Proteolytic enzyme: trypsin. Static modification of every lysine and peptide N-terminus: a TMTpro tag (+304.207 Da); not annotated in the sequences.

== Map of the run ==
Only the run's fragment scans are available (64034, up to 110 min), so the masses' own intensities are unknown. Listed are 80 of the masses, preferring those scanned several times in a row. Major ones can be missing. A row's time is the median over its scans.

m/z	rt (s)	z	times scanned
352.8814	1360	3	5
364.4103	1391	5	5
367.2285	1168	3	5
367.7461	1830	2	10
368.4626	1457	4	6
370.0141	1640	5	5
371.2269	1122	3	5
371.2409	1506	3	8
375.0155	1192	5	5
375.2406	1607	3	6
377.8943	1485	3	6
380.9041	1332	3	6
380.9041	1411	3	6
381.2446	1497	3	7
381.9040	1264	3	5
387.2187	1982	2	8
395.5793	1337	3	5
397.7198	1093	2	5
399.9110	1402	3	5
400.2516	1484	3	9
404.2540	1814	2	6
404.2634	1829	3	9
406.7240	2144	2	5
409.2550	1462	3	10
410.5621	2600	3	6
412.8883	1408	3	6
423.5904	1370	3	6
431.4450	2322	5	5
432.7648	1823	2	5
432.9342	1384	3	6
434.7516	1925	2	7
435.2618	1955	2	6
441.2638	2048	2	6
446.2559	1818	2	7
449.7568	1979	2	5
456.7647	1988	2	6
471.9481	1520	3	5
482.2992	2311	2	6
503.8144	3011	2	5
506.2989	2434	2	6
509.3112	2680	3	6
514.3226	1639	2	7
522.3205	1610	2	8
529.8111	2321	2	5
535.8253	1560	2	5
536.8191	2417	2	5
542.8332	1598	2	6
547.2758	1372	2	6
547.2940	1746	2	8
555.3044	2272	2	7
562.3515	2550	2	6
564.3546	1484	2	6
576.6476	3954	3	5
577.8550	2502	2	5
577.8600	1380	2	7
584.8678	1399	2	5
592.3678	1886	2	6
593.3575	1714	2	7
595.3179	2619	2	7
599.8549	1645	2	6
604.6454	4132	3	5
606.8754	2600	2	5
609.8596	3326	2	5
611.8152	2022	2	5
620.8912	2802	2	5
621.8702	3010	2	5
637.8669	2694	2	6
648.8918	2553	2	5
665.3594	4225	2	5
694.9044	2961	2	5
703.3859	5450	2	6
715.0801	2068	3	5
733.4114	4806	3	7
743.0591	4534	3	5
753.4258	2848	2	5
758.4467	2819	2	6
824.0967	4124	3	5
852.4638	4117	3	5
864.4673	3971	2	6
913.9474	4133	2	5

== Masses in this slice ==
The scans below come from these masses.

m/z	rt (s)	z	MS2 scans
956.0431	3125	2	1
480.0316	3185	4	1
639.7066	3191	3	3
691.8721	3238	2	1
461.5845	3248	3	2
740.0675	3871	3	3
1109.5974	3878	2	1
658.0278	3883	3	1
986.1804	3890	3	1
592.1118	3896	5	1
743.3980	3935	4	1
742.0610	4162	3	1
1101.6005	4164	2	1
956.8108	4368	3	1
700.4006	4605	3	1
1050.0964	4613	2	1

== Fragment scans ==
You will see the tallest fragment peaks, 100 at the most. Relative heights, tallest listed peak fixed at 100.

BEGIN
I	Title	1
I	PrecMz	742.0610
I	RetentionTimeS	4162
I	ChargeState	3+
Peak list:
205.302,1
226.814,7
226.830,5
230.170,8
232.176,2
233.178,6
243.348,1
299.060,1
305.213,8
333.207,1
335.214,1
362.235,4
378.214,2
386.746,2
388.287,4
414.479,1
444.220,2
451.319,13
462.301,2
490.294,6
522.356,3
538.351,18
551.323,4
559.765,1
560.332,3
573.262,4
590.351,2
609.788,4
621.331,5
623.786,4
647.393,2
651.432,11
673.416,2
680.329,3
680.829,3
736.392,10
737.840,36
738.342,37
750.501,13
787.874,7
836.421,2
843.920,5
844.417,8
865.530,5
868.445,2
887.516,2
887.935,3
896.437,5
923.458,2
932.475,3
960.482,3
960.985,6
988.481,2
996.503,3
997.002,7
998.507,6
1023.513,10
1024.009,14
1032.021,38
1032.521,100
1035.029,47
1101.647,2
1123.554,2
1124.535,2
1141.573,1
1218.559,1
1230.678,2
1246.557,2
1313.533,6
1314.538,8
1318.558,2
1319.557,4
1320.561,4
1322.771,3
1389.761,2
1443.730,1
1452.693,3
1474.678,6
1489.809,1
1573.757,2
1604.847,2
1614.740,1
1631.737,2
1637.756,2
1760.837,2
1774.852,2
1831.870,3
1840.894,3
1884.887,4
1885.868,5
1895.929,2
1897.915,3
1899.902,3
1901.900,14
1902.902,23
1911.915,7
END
Call: no reliable match

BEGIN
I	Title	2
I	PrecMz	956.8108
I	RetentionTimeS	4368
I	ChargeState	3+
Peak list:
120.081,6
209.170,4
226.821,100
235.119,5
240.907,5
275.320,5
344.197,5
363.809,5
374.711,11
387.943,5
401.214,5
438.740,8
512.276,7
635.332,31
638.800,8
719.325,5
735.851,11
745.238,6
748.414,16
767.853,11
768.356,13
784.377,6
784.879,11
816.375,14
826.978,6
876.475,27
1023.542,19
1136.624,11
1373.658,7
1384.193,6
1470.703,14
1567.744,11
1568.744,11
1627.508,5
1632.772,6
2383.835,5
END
Call: NSEIQFLTPPPHSYYEM[Oxidation]IPER
Probability correct: 0.70
Competing matches: NSEIQFLTPPPHSYYEM[Oxidation]LPER, probability 0.20
These differ only by I and L, which have the same mass.
Assignments for the leading candidate: 120.08 (imm(F)) | 401.21 (y3) | 635.33 (b3) | 719.33 (y11++) | 735.85 (y12-CH4SO++) | 748.41 (b4) | 767.85 (y12++) | 768.36 (y12++ 13C) | 784.38 (y13-CH4SO++) | 784.88 (y13-CH4SO++ 13C) | 816.38 (y13++) | 876.48 (b5) | 1023.54 (b6) | 1136.62 (b7) | 1470.70 (y12-CH4SO) | 1567.74 (y13-CH4SO) | 1568.74 (y13-CH4SO 13C)

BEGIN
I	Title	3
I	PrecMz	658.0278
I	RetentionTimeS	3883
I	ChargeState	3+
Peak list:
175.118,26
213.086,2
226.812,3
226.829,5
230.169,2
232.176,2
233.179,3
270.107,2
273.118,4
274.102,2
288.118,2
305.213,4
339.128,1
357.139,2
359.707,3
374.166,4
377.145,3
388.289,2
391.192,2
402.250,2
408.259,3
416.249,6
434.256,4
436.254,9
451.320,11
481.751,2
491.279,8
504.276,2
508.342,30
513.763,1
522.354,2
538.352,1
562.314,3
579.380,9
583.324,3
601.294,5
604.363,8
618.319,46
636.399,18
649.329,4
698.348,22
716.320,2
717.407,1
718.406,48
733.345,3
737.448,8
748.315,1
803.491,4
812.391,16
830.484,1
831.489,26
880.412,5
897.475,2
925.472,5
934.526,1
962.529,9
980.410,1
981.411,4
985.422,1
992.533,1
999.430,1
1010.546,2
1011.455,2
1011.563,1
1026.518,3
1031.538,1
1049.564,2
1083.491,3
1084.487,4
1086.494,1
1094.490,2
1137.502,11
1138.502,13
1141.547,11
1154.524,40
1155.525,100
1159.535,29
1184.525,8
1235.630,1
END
Call: EGLNIMSGETGAGK
Probability correct: 0.99
Assignments: 270.11 (internal-GET-H2O) | 274.10 (internal-SGE) | 288.12 (internal-GET) | 305.21 (tag ion) | 434.26 (b1) | 451.32 (y1) | 491.28 (b2) | 508.34 (y2) | 579.38 (y3) | 604.36 (b3) | 636.40 (y4) | 718.41 (b4) | 737.45 (y5) | 803.49 (a5) | 831.49 (b5) | 962.53 (b6) | 992.53 (y8-H2O) | 1010.55 (y8) | 1049.56 (b7) | 1235.63 (b9)
Probably mixed in: MFDNLTDR, charge 2, m/z 658.34; its peaks: 175.12 (y1) | 391.19 (y3) | 504.28 (y4) | 583.32 (b2) | 618.32 (y5) | 698.35 (b3) | 733.35 (y6) | 812.39 (b4) | 880.41 (y7) | 925.47 (b5) | 1141.55 (b7)

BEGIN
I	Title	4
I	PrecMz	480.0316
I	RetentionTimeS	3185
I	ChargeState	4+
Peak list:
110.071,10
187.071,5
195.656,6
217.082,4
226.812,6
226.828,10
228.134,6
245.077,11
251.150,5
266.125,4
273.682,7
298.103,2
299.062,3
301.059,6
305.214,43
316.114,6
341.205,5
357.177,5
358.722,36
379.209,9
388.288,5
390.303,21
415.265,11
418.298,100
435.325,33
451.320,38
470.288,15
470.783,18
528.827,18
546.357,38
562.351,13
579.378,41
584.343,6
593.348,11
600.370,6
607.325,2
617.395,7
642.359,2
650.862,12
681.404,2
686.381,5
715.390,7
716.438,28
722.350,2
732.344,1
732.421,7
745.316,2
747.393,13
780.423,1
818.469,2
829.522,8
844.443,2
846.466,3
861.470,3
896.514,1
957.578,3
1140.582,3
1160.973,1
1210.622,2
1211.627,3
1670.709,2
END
Call: LQADEVQLHQK
Probability correct: 0.99
Assignments: 110.07 (imm(H)) | 187.07 (internal-AD) | 217.08 (internal-DE-CO) | 228.13 (internal-VQ) | 245.08 (internal-DE) | 251.15 (internal-LH) | 266.13 (internal-HQ) | 298.10 (internal-ADE-H2O) | 305.21 (tag ion) | 316.11 (internal-ADE) | 357.18 (internal-EVQ) | 358.72 (y3++) | 379.21 (internal-QLH) | 390.30 (a1) | 415.27 (y4++) | 418.30 (b1) | 451.32 (y1) | 470.78 (y5-NH3++) | 528.83 (y6++) | 546.36 (b2) | 562.35 (y2-NH3) | 579.38 (y2) | 584.34 (y7-H2O++) | 593.35 (y7++) | 600.37 (b3-NH3) | 617.40 (b3) | 650.86 (y8++) | 686.38 (y9++) | 715.39 (b4-NH3) | 716.44 (y3) | 732.42 (b4) | 829.52 (y4) | 844.44 (b5-NH3) | 861.47 (b5) | 957.58 (y5)

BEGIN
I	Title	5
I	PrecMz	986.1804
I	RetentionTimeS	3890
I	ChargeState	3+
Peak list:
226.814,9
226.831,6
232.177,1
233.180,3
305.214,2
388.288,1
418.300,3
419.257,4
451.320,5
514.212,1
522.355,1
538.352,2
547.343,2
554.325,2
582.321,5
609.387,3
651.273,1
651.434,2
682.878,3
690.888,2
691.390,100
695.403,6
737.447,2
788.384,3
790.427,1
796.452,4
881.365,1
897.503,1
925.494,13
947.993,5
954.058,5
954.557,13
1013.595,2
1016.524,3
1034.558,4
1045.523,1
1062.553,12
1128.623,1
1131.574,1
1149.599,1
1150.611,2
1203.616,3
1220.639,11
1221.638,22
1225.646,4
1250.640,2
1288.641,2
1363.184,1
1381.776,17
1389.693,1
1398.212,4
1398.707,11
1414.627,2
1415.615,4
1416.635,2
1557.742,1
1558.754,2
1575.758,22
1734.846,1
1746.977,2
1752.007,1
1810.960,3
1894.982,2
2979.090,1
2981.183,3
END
Call: NYLTEHPEATDPRDYLQSAK
Probability correct: 0.99
Assignments: 305.21 (tag ion) | 419.26 (b1) | 451.32 (y1) | 514.21 (internal-PEATD) | 522.36 (y2) | 554.33 (a2) | 582.32 (b2) | 609.39 (y3) | 682.88 (y9-NH3++) | 691.39 (y9++) | 695.40 (b3) | 737.45 (y4) | 788.38 (b11++) | 790.43 (y11-H2O++) | 796.45 (b4) | 897.50 (a5) | 925.49 (b5) | 947.99 (y14++) | 1013.60 (y6) | 1016.52 (y15++) | 1034.56 (a6) | 1045.52 (b6-NH3) | 1062.55 (b6) | 1128.62 (y7) | 1131.57 (y17++) | 1288.64 (b8) | 1381.78 (y9) | 1557.74 (b11-H2O) | 1558.75 (b11-H2O 13C) | 1575.76 (b11) | 1894.98 (y14)

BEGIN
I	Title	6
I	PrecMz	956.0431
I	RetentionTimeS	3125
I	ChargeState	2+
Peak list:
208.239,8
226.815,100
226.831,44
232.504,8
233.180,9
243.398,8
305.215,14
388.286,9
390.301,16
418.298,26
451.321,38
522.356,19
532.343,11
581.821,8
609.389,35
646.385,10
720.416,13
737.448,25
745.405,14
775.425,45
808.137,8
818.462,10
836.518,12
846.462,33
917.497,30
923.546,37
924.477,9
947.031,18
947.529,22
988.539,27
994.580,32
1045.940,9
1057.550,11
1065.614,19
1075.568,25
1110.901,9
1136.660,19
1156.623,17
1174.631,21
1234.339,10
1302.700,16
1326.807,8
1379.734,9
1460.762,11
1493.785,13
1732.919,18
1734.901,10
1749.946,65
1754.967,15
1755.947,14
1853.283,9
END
Call: LNNEAAASVQSAK
Probability correct: 0.99
Assignments: 305.22 (tag ion) | 390.30 (a1) | 418.30 (b1) | 451.32 (y1) | 522.36 (y2) | 532.34 (b2) | 609.39 (y3) | 646.39 (b3) | 720.42 (y4-NH3) | 737.45 (y4) | 775.43 (b4) | 818.46 (a5) | 836.52 (y5) | 846.46 (b5) | 917.50 (b6) | 923.55 (y6) | 947.03 (precursor-H2O++) | 947.53 (precursor-NH3++) | 988.54 (b7) | 994.58 (y7) | 1057.55 (b8-H2O) | 1065.61 (y8) | 1075.57 (b8) | 1136.66 (y9) | 1156.62 (b9-H2O) | 1174.63 (b9) | 1302.70 (b10) | 1379.73 (y11) | 1460.76 (b12) | 1493.79 (y12)

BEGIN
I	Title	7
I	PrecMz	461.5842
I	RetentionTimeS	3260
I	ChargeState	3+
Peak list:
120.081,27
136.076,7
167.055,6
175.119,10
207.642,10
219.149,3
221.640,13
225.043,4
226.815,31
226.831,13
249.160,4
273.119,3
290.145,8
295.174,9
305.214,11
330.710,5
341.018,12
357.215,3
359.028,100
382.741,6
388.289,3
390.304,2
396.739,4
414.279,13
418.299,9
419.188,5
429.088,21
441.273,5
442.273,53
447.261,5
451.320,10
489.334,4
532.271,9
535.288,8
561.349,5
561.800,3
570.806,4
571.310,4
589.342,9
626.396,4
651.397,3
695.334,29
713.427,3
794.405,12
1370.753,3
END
Call: HFVYLEDR
Probability correct: 0.99
Assignments: 120.08 (imm(F)) | 136.08 (imm(Y)) | 175.12 (y1) | 221.64 (b1++) | 273.12 (y2-NH3) | 290.15 (y2) | 295.17 (b2++) | 305.21 (tag ion) | 414.28 (a1) | 419.19 (y3) | 442.27 (b1) | 532.27 (y4) | 561.35 (a2) | 589.34 (b2) | 695.33 (y5) | 794.41 (y6)

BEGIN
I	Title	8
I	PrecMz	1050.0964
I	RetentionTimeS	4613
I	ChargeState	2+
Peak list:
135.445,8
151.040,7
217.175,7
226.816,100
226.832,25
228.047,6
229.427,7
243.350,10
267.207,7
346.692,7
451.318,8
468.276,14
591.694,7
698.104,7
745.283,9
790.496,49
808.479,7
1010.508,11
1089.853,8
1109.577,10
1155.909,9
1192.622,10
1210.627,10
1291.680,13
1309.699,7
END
Call: YLNGEEVTVPELK
Probability correct: 0.99
Assignments: 451.32 (y1) | 468.28 (b1) | 790.50 (y4) | 1010.51 (b6) | 1109.58 (b7) | 1192.62 (b8-H2O) | 1210.63 (b8) | 1291.68 (b9-H2O) | 1309.70 (b9)

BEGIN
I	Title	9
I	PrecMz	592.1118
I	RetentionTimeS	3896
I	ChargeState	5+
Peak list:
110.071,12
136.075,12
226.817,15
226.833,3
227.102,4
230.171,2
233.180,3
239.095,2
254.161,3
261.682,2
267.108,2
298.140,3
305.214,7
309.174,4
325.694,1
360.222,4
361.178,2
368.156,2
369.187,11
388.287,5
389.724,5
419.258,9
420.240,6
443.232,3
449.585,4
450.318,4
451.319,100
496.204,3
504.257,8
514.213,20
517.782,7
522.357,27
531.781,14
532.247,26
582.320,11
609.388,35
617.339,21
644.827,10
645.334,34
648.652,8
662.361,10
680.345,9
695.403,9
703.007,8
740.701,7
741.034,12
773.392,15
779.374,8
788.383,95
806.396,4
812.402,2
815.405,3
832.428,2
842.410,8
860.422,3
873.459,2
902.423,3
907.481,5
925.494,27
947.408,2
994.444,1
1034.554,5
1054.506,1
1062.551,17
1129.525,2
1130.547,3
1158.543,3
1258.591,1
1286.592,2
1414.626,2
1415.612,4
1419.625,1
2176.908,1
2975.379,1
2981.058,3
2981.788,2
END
The same neutral mass as scan 5, at another charge and at about the same time. Shared peaks include scan 5's b2, b3, b5, b6, b11++, y1, y2 and y3.
Call: NYLTEHPEATDPRDYLQSAK
Probability correct: 0.99
Assignments: 110.07 (imm(H)) | 136.08 (imm(Y)) | 227.10 (internal-PE) | 254.16 (internal-PR) | 261.68 (y2++) | 267.11 (internal-EH) | 298.14 (internal-PEA) | 305.21 (tag ion) | 360.22 (y4-H2O++) | 368.16 (internal-TEH) | 369.19 (internal-DPR) | 419.26 (b1) | 451.32 (y1) | 514.21 (internal-PEATD) | 522.36 (y2) | 531.78 (b6++) | 532.25 (internal-PRDY) | 582.32 (b2) | 609.39 (y3) | 644.83 (b8++) | 645.33 (internal-PRDYL) | 648.65 (b14+++) | 680.35 (b9++) | 695.40 (b3) | 703.01 (b15+++) | 740.70 (b16+++) | 741.03 (b16+++ 13C) | 773.39 (internal-PRDYLQ) | 779.37 (b11-H2O++) | 788.38 (b11++) | 812.40 (b18+++) | 907.48 (b5-H2O) | 925.49 (b5) | 1034.55 (a6) | 1062.55 (b6)

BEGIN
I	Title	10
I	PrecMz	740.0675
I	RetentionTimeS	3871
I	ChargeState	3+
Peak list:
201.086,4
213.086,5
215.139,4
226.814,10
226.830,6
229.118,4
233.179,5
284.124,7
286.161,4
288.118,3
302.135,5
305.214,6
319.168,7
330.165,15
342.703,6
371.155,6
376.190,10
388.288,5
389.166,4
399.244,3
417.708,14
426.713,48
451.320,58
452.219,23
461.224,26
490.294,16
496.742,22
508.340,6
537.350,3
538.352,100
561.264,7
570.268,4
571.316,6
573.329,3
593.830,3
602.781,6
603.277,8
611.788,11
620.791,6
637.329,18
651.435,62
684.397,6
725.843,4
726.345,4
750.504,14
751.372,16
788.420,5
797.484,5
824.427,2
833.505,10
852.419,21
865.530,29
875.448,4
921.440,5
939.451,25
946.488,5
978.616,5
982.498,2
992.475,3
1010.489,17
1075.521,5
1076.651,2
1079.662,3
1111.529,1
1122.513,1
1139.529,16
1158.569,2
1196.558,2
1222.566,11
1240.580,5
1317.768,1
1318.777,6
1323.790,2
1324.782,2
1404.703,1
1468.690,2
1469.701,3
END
Call: GQM[Oxidation]NTSAETIDVLSK
Probability correct: 0.99
Assignments: 201.09 (internal-AE) | 215.14 (internal-TI) | 229.12 (internal-ID) | 284.12 (internal-AET-H2O) | 288.12 (internal-SAE) | 302.14 (internal-AET) | 305.21 (tag ion) | 330.17 (internal-TID) | 389.17 (internal-TSAE) | 451.32 (y1) | 490.29 (b2) | 538.35 (y2) | 573.33 (b3-CH4SO) | 637.33 (b3) | 651.44 (y3) | 750.50 (y4) | 751.37 (b4) | 788.42 (b5-CH4SO) | 824.43 (a5) | 852.42 (b5) | 865.53 (y5) | 875.45 (b6-CH4SO) | 921.44 (b6-H2O) | 939.45 (b6) | 946.49 (b7-CH4SO) | 978.62 (y6) | 982.50 (a7) | 992.48 (b7-H2O) | 1010.49 (b7) | 1079.66 (y7) | 1111.53 (a8) | 1122.51 (b8-NH3) | 1139.53 (b8) | 1222.57 (b9-H2O) | 1240.58 (b9) | 1468.69 (b11) | 1469.70 (b11 13C)

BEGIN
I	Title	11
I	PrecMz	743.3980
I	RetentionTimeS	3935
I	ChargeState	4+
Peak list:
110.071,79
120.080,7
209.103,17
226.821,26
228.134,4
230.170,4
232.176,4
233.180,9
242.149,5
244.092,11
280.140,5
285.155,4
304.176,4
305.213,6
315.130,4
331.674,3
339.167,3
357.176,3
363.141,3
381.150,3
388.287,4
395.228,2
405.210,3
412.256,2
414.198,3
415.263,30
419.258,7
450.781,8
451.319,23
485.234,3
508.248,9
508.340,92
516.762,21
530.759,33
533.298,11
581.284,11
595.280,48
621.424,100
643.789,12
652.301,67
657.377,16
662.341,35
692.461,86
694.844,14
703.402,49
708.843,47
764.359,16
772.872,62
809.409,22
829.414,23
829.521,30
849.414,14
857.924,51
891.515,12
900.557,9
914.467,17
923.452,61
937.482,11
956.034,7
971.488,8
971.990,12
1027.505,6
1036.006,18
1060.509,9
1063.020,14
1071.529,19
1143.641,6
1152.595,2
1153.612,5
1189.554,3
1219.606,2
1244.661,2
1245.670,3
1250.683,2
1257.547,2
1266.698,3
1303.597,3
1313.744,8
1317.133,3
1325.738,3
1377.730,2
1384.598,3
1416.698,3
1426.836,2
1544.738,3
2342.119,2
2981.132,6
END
Call: NNEFNHENLQLGINEAHALGK
Probability correct: 0.99
Assignments: 110.07 (imm(H)) | 120.08 (imm(F)) | 209.10 (internal-AH) | 228.13 (internal-NL) | 242.15 (internal-LQ) | 244.09 (internal-NE) | 280.14 (internal-AHA) | 285.16 (internal-GIN) | 305.21 (tag ion) | 315.13 (internal-NEA) | 339.17 (internal-ENL-H2O) | 357.18 (internal-ENL) | 363.14 (internal-NHE-H2O) | 381.15 (internal-NHE) | 412.26 (internal-LQLG) | 414.20 (internal-GINE) | 415.26 (y5++) | 419.26 (b1) | 450.78 (y6++) | 451.32 (y1) | 485.23 (internal-ENLQ) | 508.34 (y2) | 530.76 (b6++) | 533.30 (b2) | 595.28 (b7++) | 621.42 (y3) | 643.79 (b8-NH3++) | 652.30 (b8++) | 657.38 (y10++) | 662.34 (b3) | 692.46 (y4) | 708.84 (b9++) | 764.36 (b10-NH3++) | 772.87 (b10++) | 809.41 (b4) | 829.41 (b11++) | 829.52 (y5) | 849.41 (b12-NH3++) | 857.92 (b12++) | 891.52 (y14++) | 900.56 (y6) | 914.47 (b13++) | 923.45 (b5) | 956.03 (y15++) | 971.49 (b14++) | 971.99 (b14++ 13C) | 1027.51 (b15-NH3++) | 1036.01 (b15++) | 1060.51 (b6) | 1063.02 (b16-NH3++) | 1071.53 (b16++) | 1143.64 (y8) | 1189.55 (b7) | 1303.60 (b8) | 1313.74 (y10) | 1426.84 (y11) | 1544.74 (b10)

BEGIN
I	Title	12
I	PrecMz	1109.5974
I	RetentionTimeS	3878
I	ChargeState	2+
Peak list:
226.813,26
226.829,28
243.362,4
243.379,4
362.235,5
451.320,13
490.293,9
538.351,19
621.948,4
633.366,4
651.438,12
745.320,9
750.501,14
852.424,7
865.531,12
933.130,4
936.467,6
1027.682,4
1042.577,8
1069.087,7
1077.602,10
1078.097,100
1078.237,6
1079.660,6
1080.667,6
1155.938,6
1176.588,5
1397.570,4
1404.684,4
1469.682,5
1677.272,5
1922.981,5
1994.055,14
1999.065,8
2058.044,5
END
The same neutral mass as scan 10, in a different charge state and at about the same time. The peaks in common include scan 10's b2, b5, y1, y2, y3, y4, y5 and y7.
Call: GQM[Oxidation]NTSAETIDVLSK
Probability correct: 0.99
Assignments: 362.24 (b1) | 451.32 (y1) | 490.29 (b2) | 538.35 (y2) | 651.44 (y3) | 750.50 (y4) | 852.42 (b5) | 865.53 (y5) | 1077.60 (precursor-CH4SO++) | 1079.66 (y7) | 1080.67 (y7 13C) | 1404.68 (b11-CH4SO)

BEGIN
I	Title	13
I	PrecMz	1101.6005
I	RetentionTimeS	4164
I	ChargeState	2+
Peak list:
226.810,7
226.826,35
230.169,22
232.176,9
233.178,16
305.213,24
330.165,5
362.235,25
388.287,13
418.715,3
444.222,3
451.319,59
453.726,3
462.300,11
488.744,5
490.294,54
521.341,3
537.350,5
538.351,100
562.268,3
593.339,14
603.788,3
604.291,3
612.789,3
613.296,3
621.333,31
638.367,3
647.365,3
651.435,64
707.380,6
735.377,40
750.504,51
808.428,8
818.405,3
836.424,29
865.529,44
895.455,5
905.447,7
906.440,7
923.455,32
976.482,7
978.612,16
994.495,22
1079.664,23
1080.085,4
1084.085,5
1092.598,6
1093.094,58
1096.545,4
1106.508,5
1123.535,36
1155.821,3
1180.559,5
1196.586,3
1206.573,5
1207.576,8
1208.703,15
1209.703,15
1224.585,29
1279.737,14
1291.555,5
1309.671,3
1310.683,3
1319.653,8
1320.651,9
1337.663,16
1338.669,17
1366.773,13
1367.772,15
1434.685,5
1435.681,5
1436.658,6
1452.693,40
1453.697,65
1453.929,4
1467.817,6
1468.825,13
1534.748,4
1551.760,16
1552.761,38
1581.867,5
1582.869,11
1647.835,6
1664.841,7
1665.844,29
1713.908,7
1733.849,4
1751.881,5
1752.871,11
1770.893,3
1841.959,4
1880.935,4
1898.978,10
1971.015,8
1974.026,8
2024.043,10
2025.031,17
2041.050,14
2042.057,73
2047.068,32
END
Against scan 12, this peptide measures about 15.99 Da lighter. Shared peaks include that scan's b1, b2, y1, y2, y3, y4, y5 and y7. Moved by the same mass: that scan's b5 to 836.42.
Call: GQMNTSAETIDVLSK
Probability correct: 0.99
Assignments: 305.21 (tag ion) | 330.17 (internal-TID) | 362.24 (b1) | 451.32 (y1) | 462.30 (a2) | 490.29 (b2) | 538.35 (y2) | 593.34 (a3) | 621.33 (b3) | 651.44 (y3) | 707.38 (a4) | 735.38 (b4) | 750.50 (y4) | 808.43 (a5) | 836.42 (b5) | 865.53 (y5) | 895.46 (a6) | 905.45 (b6-H2O) | 923.46 (b6) | 976.48 (b7-H2O) | 978.61 (y6) | 994.50 (b7) | 1079.66 (y7) | 1092.60 (precursor-H2O++) | 1093.09 (precursor-NH3++) | 1106.51 (b8-NH3) | 1123.54 (b8) | 1196.59 (a9) | 1206.57 (b9-H2O) | 1208.70 (y8) | 1209.70 (y8 13C) | 1224.59 (b9) | 1279.74 (y9) | 1309.67 (a10) | 1310.68 (a10 13C) | 1319.65 (b10-H2O) | 1320.65 (b10-NH3) | 1337.66 (b10) | 1338.67 (b10 13C) | 1366.77 (y10) | 1367.77 (y10 13C) | 1434.69 (b11-H2O) | 1435.68 (b11-H2O 13C) | 1452.69 (b11) | 1453.70 (b11 13C) | 1467.82 (y11) | 1534.75 (b12-NH3) | 1551.76 (b12) | 1581.87 (y12) | 1664.84 (b13) | 1751.88 (b14)

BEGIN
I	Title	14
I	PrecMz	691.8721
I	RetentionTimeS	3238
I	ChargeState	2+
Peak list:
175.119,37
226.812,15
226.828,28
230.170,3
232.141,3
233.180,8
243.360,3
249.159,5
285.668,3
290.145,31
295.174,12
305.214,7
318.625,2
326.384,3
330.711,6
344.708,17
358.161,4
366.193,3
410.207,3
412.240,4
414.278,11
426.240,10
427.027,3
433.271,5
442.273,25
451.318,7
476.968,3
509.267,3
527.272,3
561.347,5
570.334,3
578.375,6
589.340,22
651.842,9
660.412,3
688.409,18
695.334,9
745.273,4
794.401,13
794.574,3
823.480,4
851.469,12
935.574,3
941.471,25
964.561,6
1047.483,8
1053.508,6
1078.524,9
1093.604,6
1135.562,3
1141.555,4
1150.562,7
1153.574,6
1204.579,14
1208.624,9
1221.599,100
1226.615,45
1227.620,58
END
Same neutral mass as scan 7, at another charge and at about the same time. Shared peaks include scan 7's b1, b2, y1, y2, y5 and y6.
Call: HFVYLEDR
Probability correct: 0.99
Assignments: 175.12 (y1) | 290.15 (y2) | 305.21 (tag ion) | 358.16 (internal-LED) | 410.21 (internal-FVY) | 414.28 (a1) | 426.24 (b4++) | 442.27 (b1) | 561.35 (a2) | 589.34 (b2) | 660.41 (a3) | 688.41 (b3) | 695.33 (y5) | 794.40 (y6) | 823.48 (a4) | 851.47 (b4) | 941.47 (y7) | 964.56 (b5) | 1093.60 (b6) | 1208.62 (b7)

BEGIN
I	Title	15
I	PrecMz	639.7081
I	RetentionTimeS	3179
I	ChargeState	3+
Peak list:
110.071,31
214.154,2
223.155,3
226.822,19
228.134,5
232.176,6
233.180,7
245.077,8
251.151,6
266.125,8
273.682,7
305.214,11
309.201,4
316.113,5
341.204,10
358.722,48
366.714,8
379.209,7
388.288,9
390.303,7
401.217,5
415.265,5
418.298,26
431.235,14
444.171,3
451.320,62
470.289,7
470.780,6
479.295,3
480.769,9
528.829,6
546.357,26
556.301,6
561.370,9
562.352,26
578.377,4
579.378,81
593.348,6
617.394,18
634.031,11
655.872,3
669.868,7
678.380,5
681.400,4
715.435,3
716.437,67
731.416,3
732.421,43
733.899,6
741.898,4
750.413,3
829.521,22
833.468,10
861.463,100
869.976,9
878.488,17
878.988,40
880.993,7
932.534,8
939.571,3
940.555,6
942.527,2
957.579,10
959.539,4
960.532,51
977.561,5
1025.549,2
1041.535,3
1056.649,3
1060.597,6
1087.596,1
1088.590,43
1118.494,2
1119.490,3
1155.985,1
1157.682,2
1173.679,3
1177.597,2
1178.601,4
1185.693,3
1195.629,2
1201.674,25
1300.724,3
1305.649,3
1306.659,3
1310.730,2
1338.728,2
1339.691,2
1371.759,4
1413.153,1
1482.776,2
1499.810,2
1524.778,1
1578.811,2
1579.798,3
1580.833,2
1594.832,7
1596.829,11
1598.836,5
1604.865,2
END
Same neutral mass as scan 4, in a different charge state and at about the same time. The peaks in common include that scan's y2, y3, y3++, y4, y4++, y5, y6++ and y7++.
Call: LQADEVQLHQK
Probability correct: 0.99
Assignments: 110.07 (imm(H)) | 223.16 (internal-LH-CO) | 228.13 (internal-VQ) | 245.08 (internal-DE) | 251.15 (internal-LH) | 266.13 (internal-HQ) | 305.21 (tag ion) | 316.11 (internal-ADE) | 358.72 (y3++) | 379.21 (internal-QLH) | 390.30 (a1) | 415.27 (y4++) | 418.30 (b1) | 444.17 (internal-QADE) | 451.32 (y1) | 470.78 (y5-NH3++) | 479.30 (y5++) | 528.83 (y6++) | 546.36 (b2) | 561.37 (y2-H2O) | 562.35 (y2-NH3) | 579.38 (y2) | 593.35 (y7++) | 617.39 (b3) | 634.03 (precursor-NH3+++) | 669.87 (b9++) | 716.44 (y3) | 732.42 (b4) | 733.90 (b10++) | 741.90 (y10-NH3++) | 750.41 (y10++) | 829.52 (y4) | 833.47 (a5) | 861.46 (b5) | 932.53 (a6) | 940.56 (y5-NH3) | 942.53 (b6-H2O) | 957.58 (y5) | 960.53 (b6) | 1056.65 (y6) | 1060.60 (a7) | 1088.59 (b7) | 1173.68 (a8) | 1185.69 (y7) | 1201.67 (b8) | 1300.72 (y8) | 1310.73 (a9) | 1338.73 (b9) | 1371.76 (y9) | 1482.78 (y10-NH3) | 1499.81 (y10)

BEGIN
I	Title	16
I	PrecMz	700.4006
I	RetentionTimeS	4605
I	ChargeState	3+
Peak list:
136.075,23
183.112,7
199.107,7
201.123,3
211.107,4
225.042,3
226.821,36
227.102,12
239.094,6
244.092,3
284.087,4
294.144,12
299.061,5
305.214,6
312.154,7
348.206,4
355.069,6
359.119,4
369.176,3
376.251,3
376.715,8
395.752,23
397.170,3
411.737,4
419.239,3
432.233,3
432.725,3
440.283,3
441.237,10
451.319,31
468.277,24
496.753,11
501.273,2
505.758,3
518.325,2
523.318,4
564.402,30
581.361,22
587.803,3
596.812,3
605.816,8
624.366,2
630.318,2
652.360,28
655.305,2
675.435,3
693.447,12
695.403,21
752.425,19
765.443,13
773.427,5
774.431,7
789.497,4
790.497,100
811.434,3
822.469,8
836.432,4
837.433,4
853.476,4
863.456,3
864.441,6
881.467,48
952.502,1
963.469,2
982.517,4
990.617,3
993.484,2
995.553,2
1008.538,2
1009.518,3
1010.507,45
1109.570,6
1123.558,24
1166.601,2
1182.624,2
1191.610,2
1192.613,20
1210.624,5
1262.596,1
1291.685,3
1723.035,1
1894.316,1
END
The same neutral mass as scan 8, at another charge and at about the same time. The peaks in common include that scan's b1, b6, b7, b8, y1 and y4.
Call: YLNGEEVTVPELK
Probability correct: 0.99
Assignments: 136.08 (imm(Y)) | 183.11 (internal-VT-H2O) | 199.11 (internal-PE-CO) | 201.12 (internal-VT) | 227.10 (internal-PE) | 305.21 (tag ion) | 395.75 (y4++) | 440.28 (a1) | 451.32 (y1) | 468.28 (b1) | 564.40 (y2) | 581.36 (b2) | 675.44 (y3-H2O) | 693.45 (y3) | 695.40 (b3) | 752.43 (b4) | 790.50 (y4) | 853.48 (a5) | 863.46 (b5-H2O) | 864.44 (b5-NH3) | 881.47 (b5) | 982.52 (a6) | 990.62 (y6) | 993.48 (b6-NH3) | 1010.51 (b6) | 1109.57 (b7) | 1182.62 (a8) | 1192.61 (b8-H2O) | 1210.62 (b8) | 1291.69 (b9-H2O)

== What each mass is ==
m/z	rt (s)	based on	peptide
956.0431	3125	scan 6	LNNEAAASVQSAK
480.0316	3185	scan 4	LQADEVQLHQK
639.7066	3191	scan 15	LQADEVQLHQK
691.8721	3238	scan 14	HFVYLEDR
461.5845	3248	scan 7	HFVYLEDR
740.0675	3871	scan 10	GQM[Oxidation]NTSAETIDVLSK
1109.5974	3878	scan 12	GQM[Oxidation]NTSAETIDVLSK
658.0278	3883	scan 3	EGLNIMSGETGAGK
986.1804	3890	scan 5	NYLTEHPEATDPRDYLQSAK
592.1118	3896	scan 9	NYLTEHPEATDPRDYLQSAK
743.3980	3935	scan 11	NNEFNHENLQLGINEAHALGK
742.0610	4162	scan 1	unknown
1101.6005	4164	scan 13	GQMNTSAETIDVLSK
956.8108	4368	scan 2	NSEIQFLTPPPHSYYEM[Oxidation]IPER (I or L uncertain)
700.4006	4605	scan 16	YLNGEEVTVPELK
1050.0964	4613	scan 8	YLNGEEVTVPELK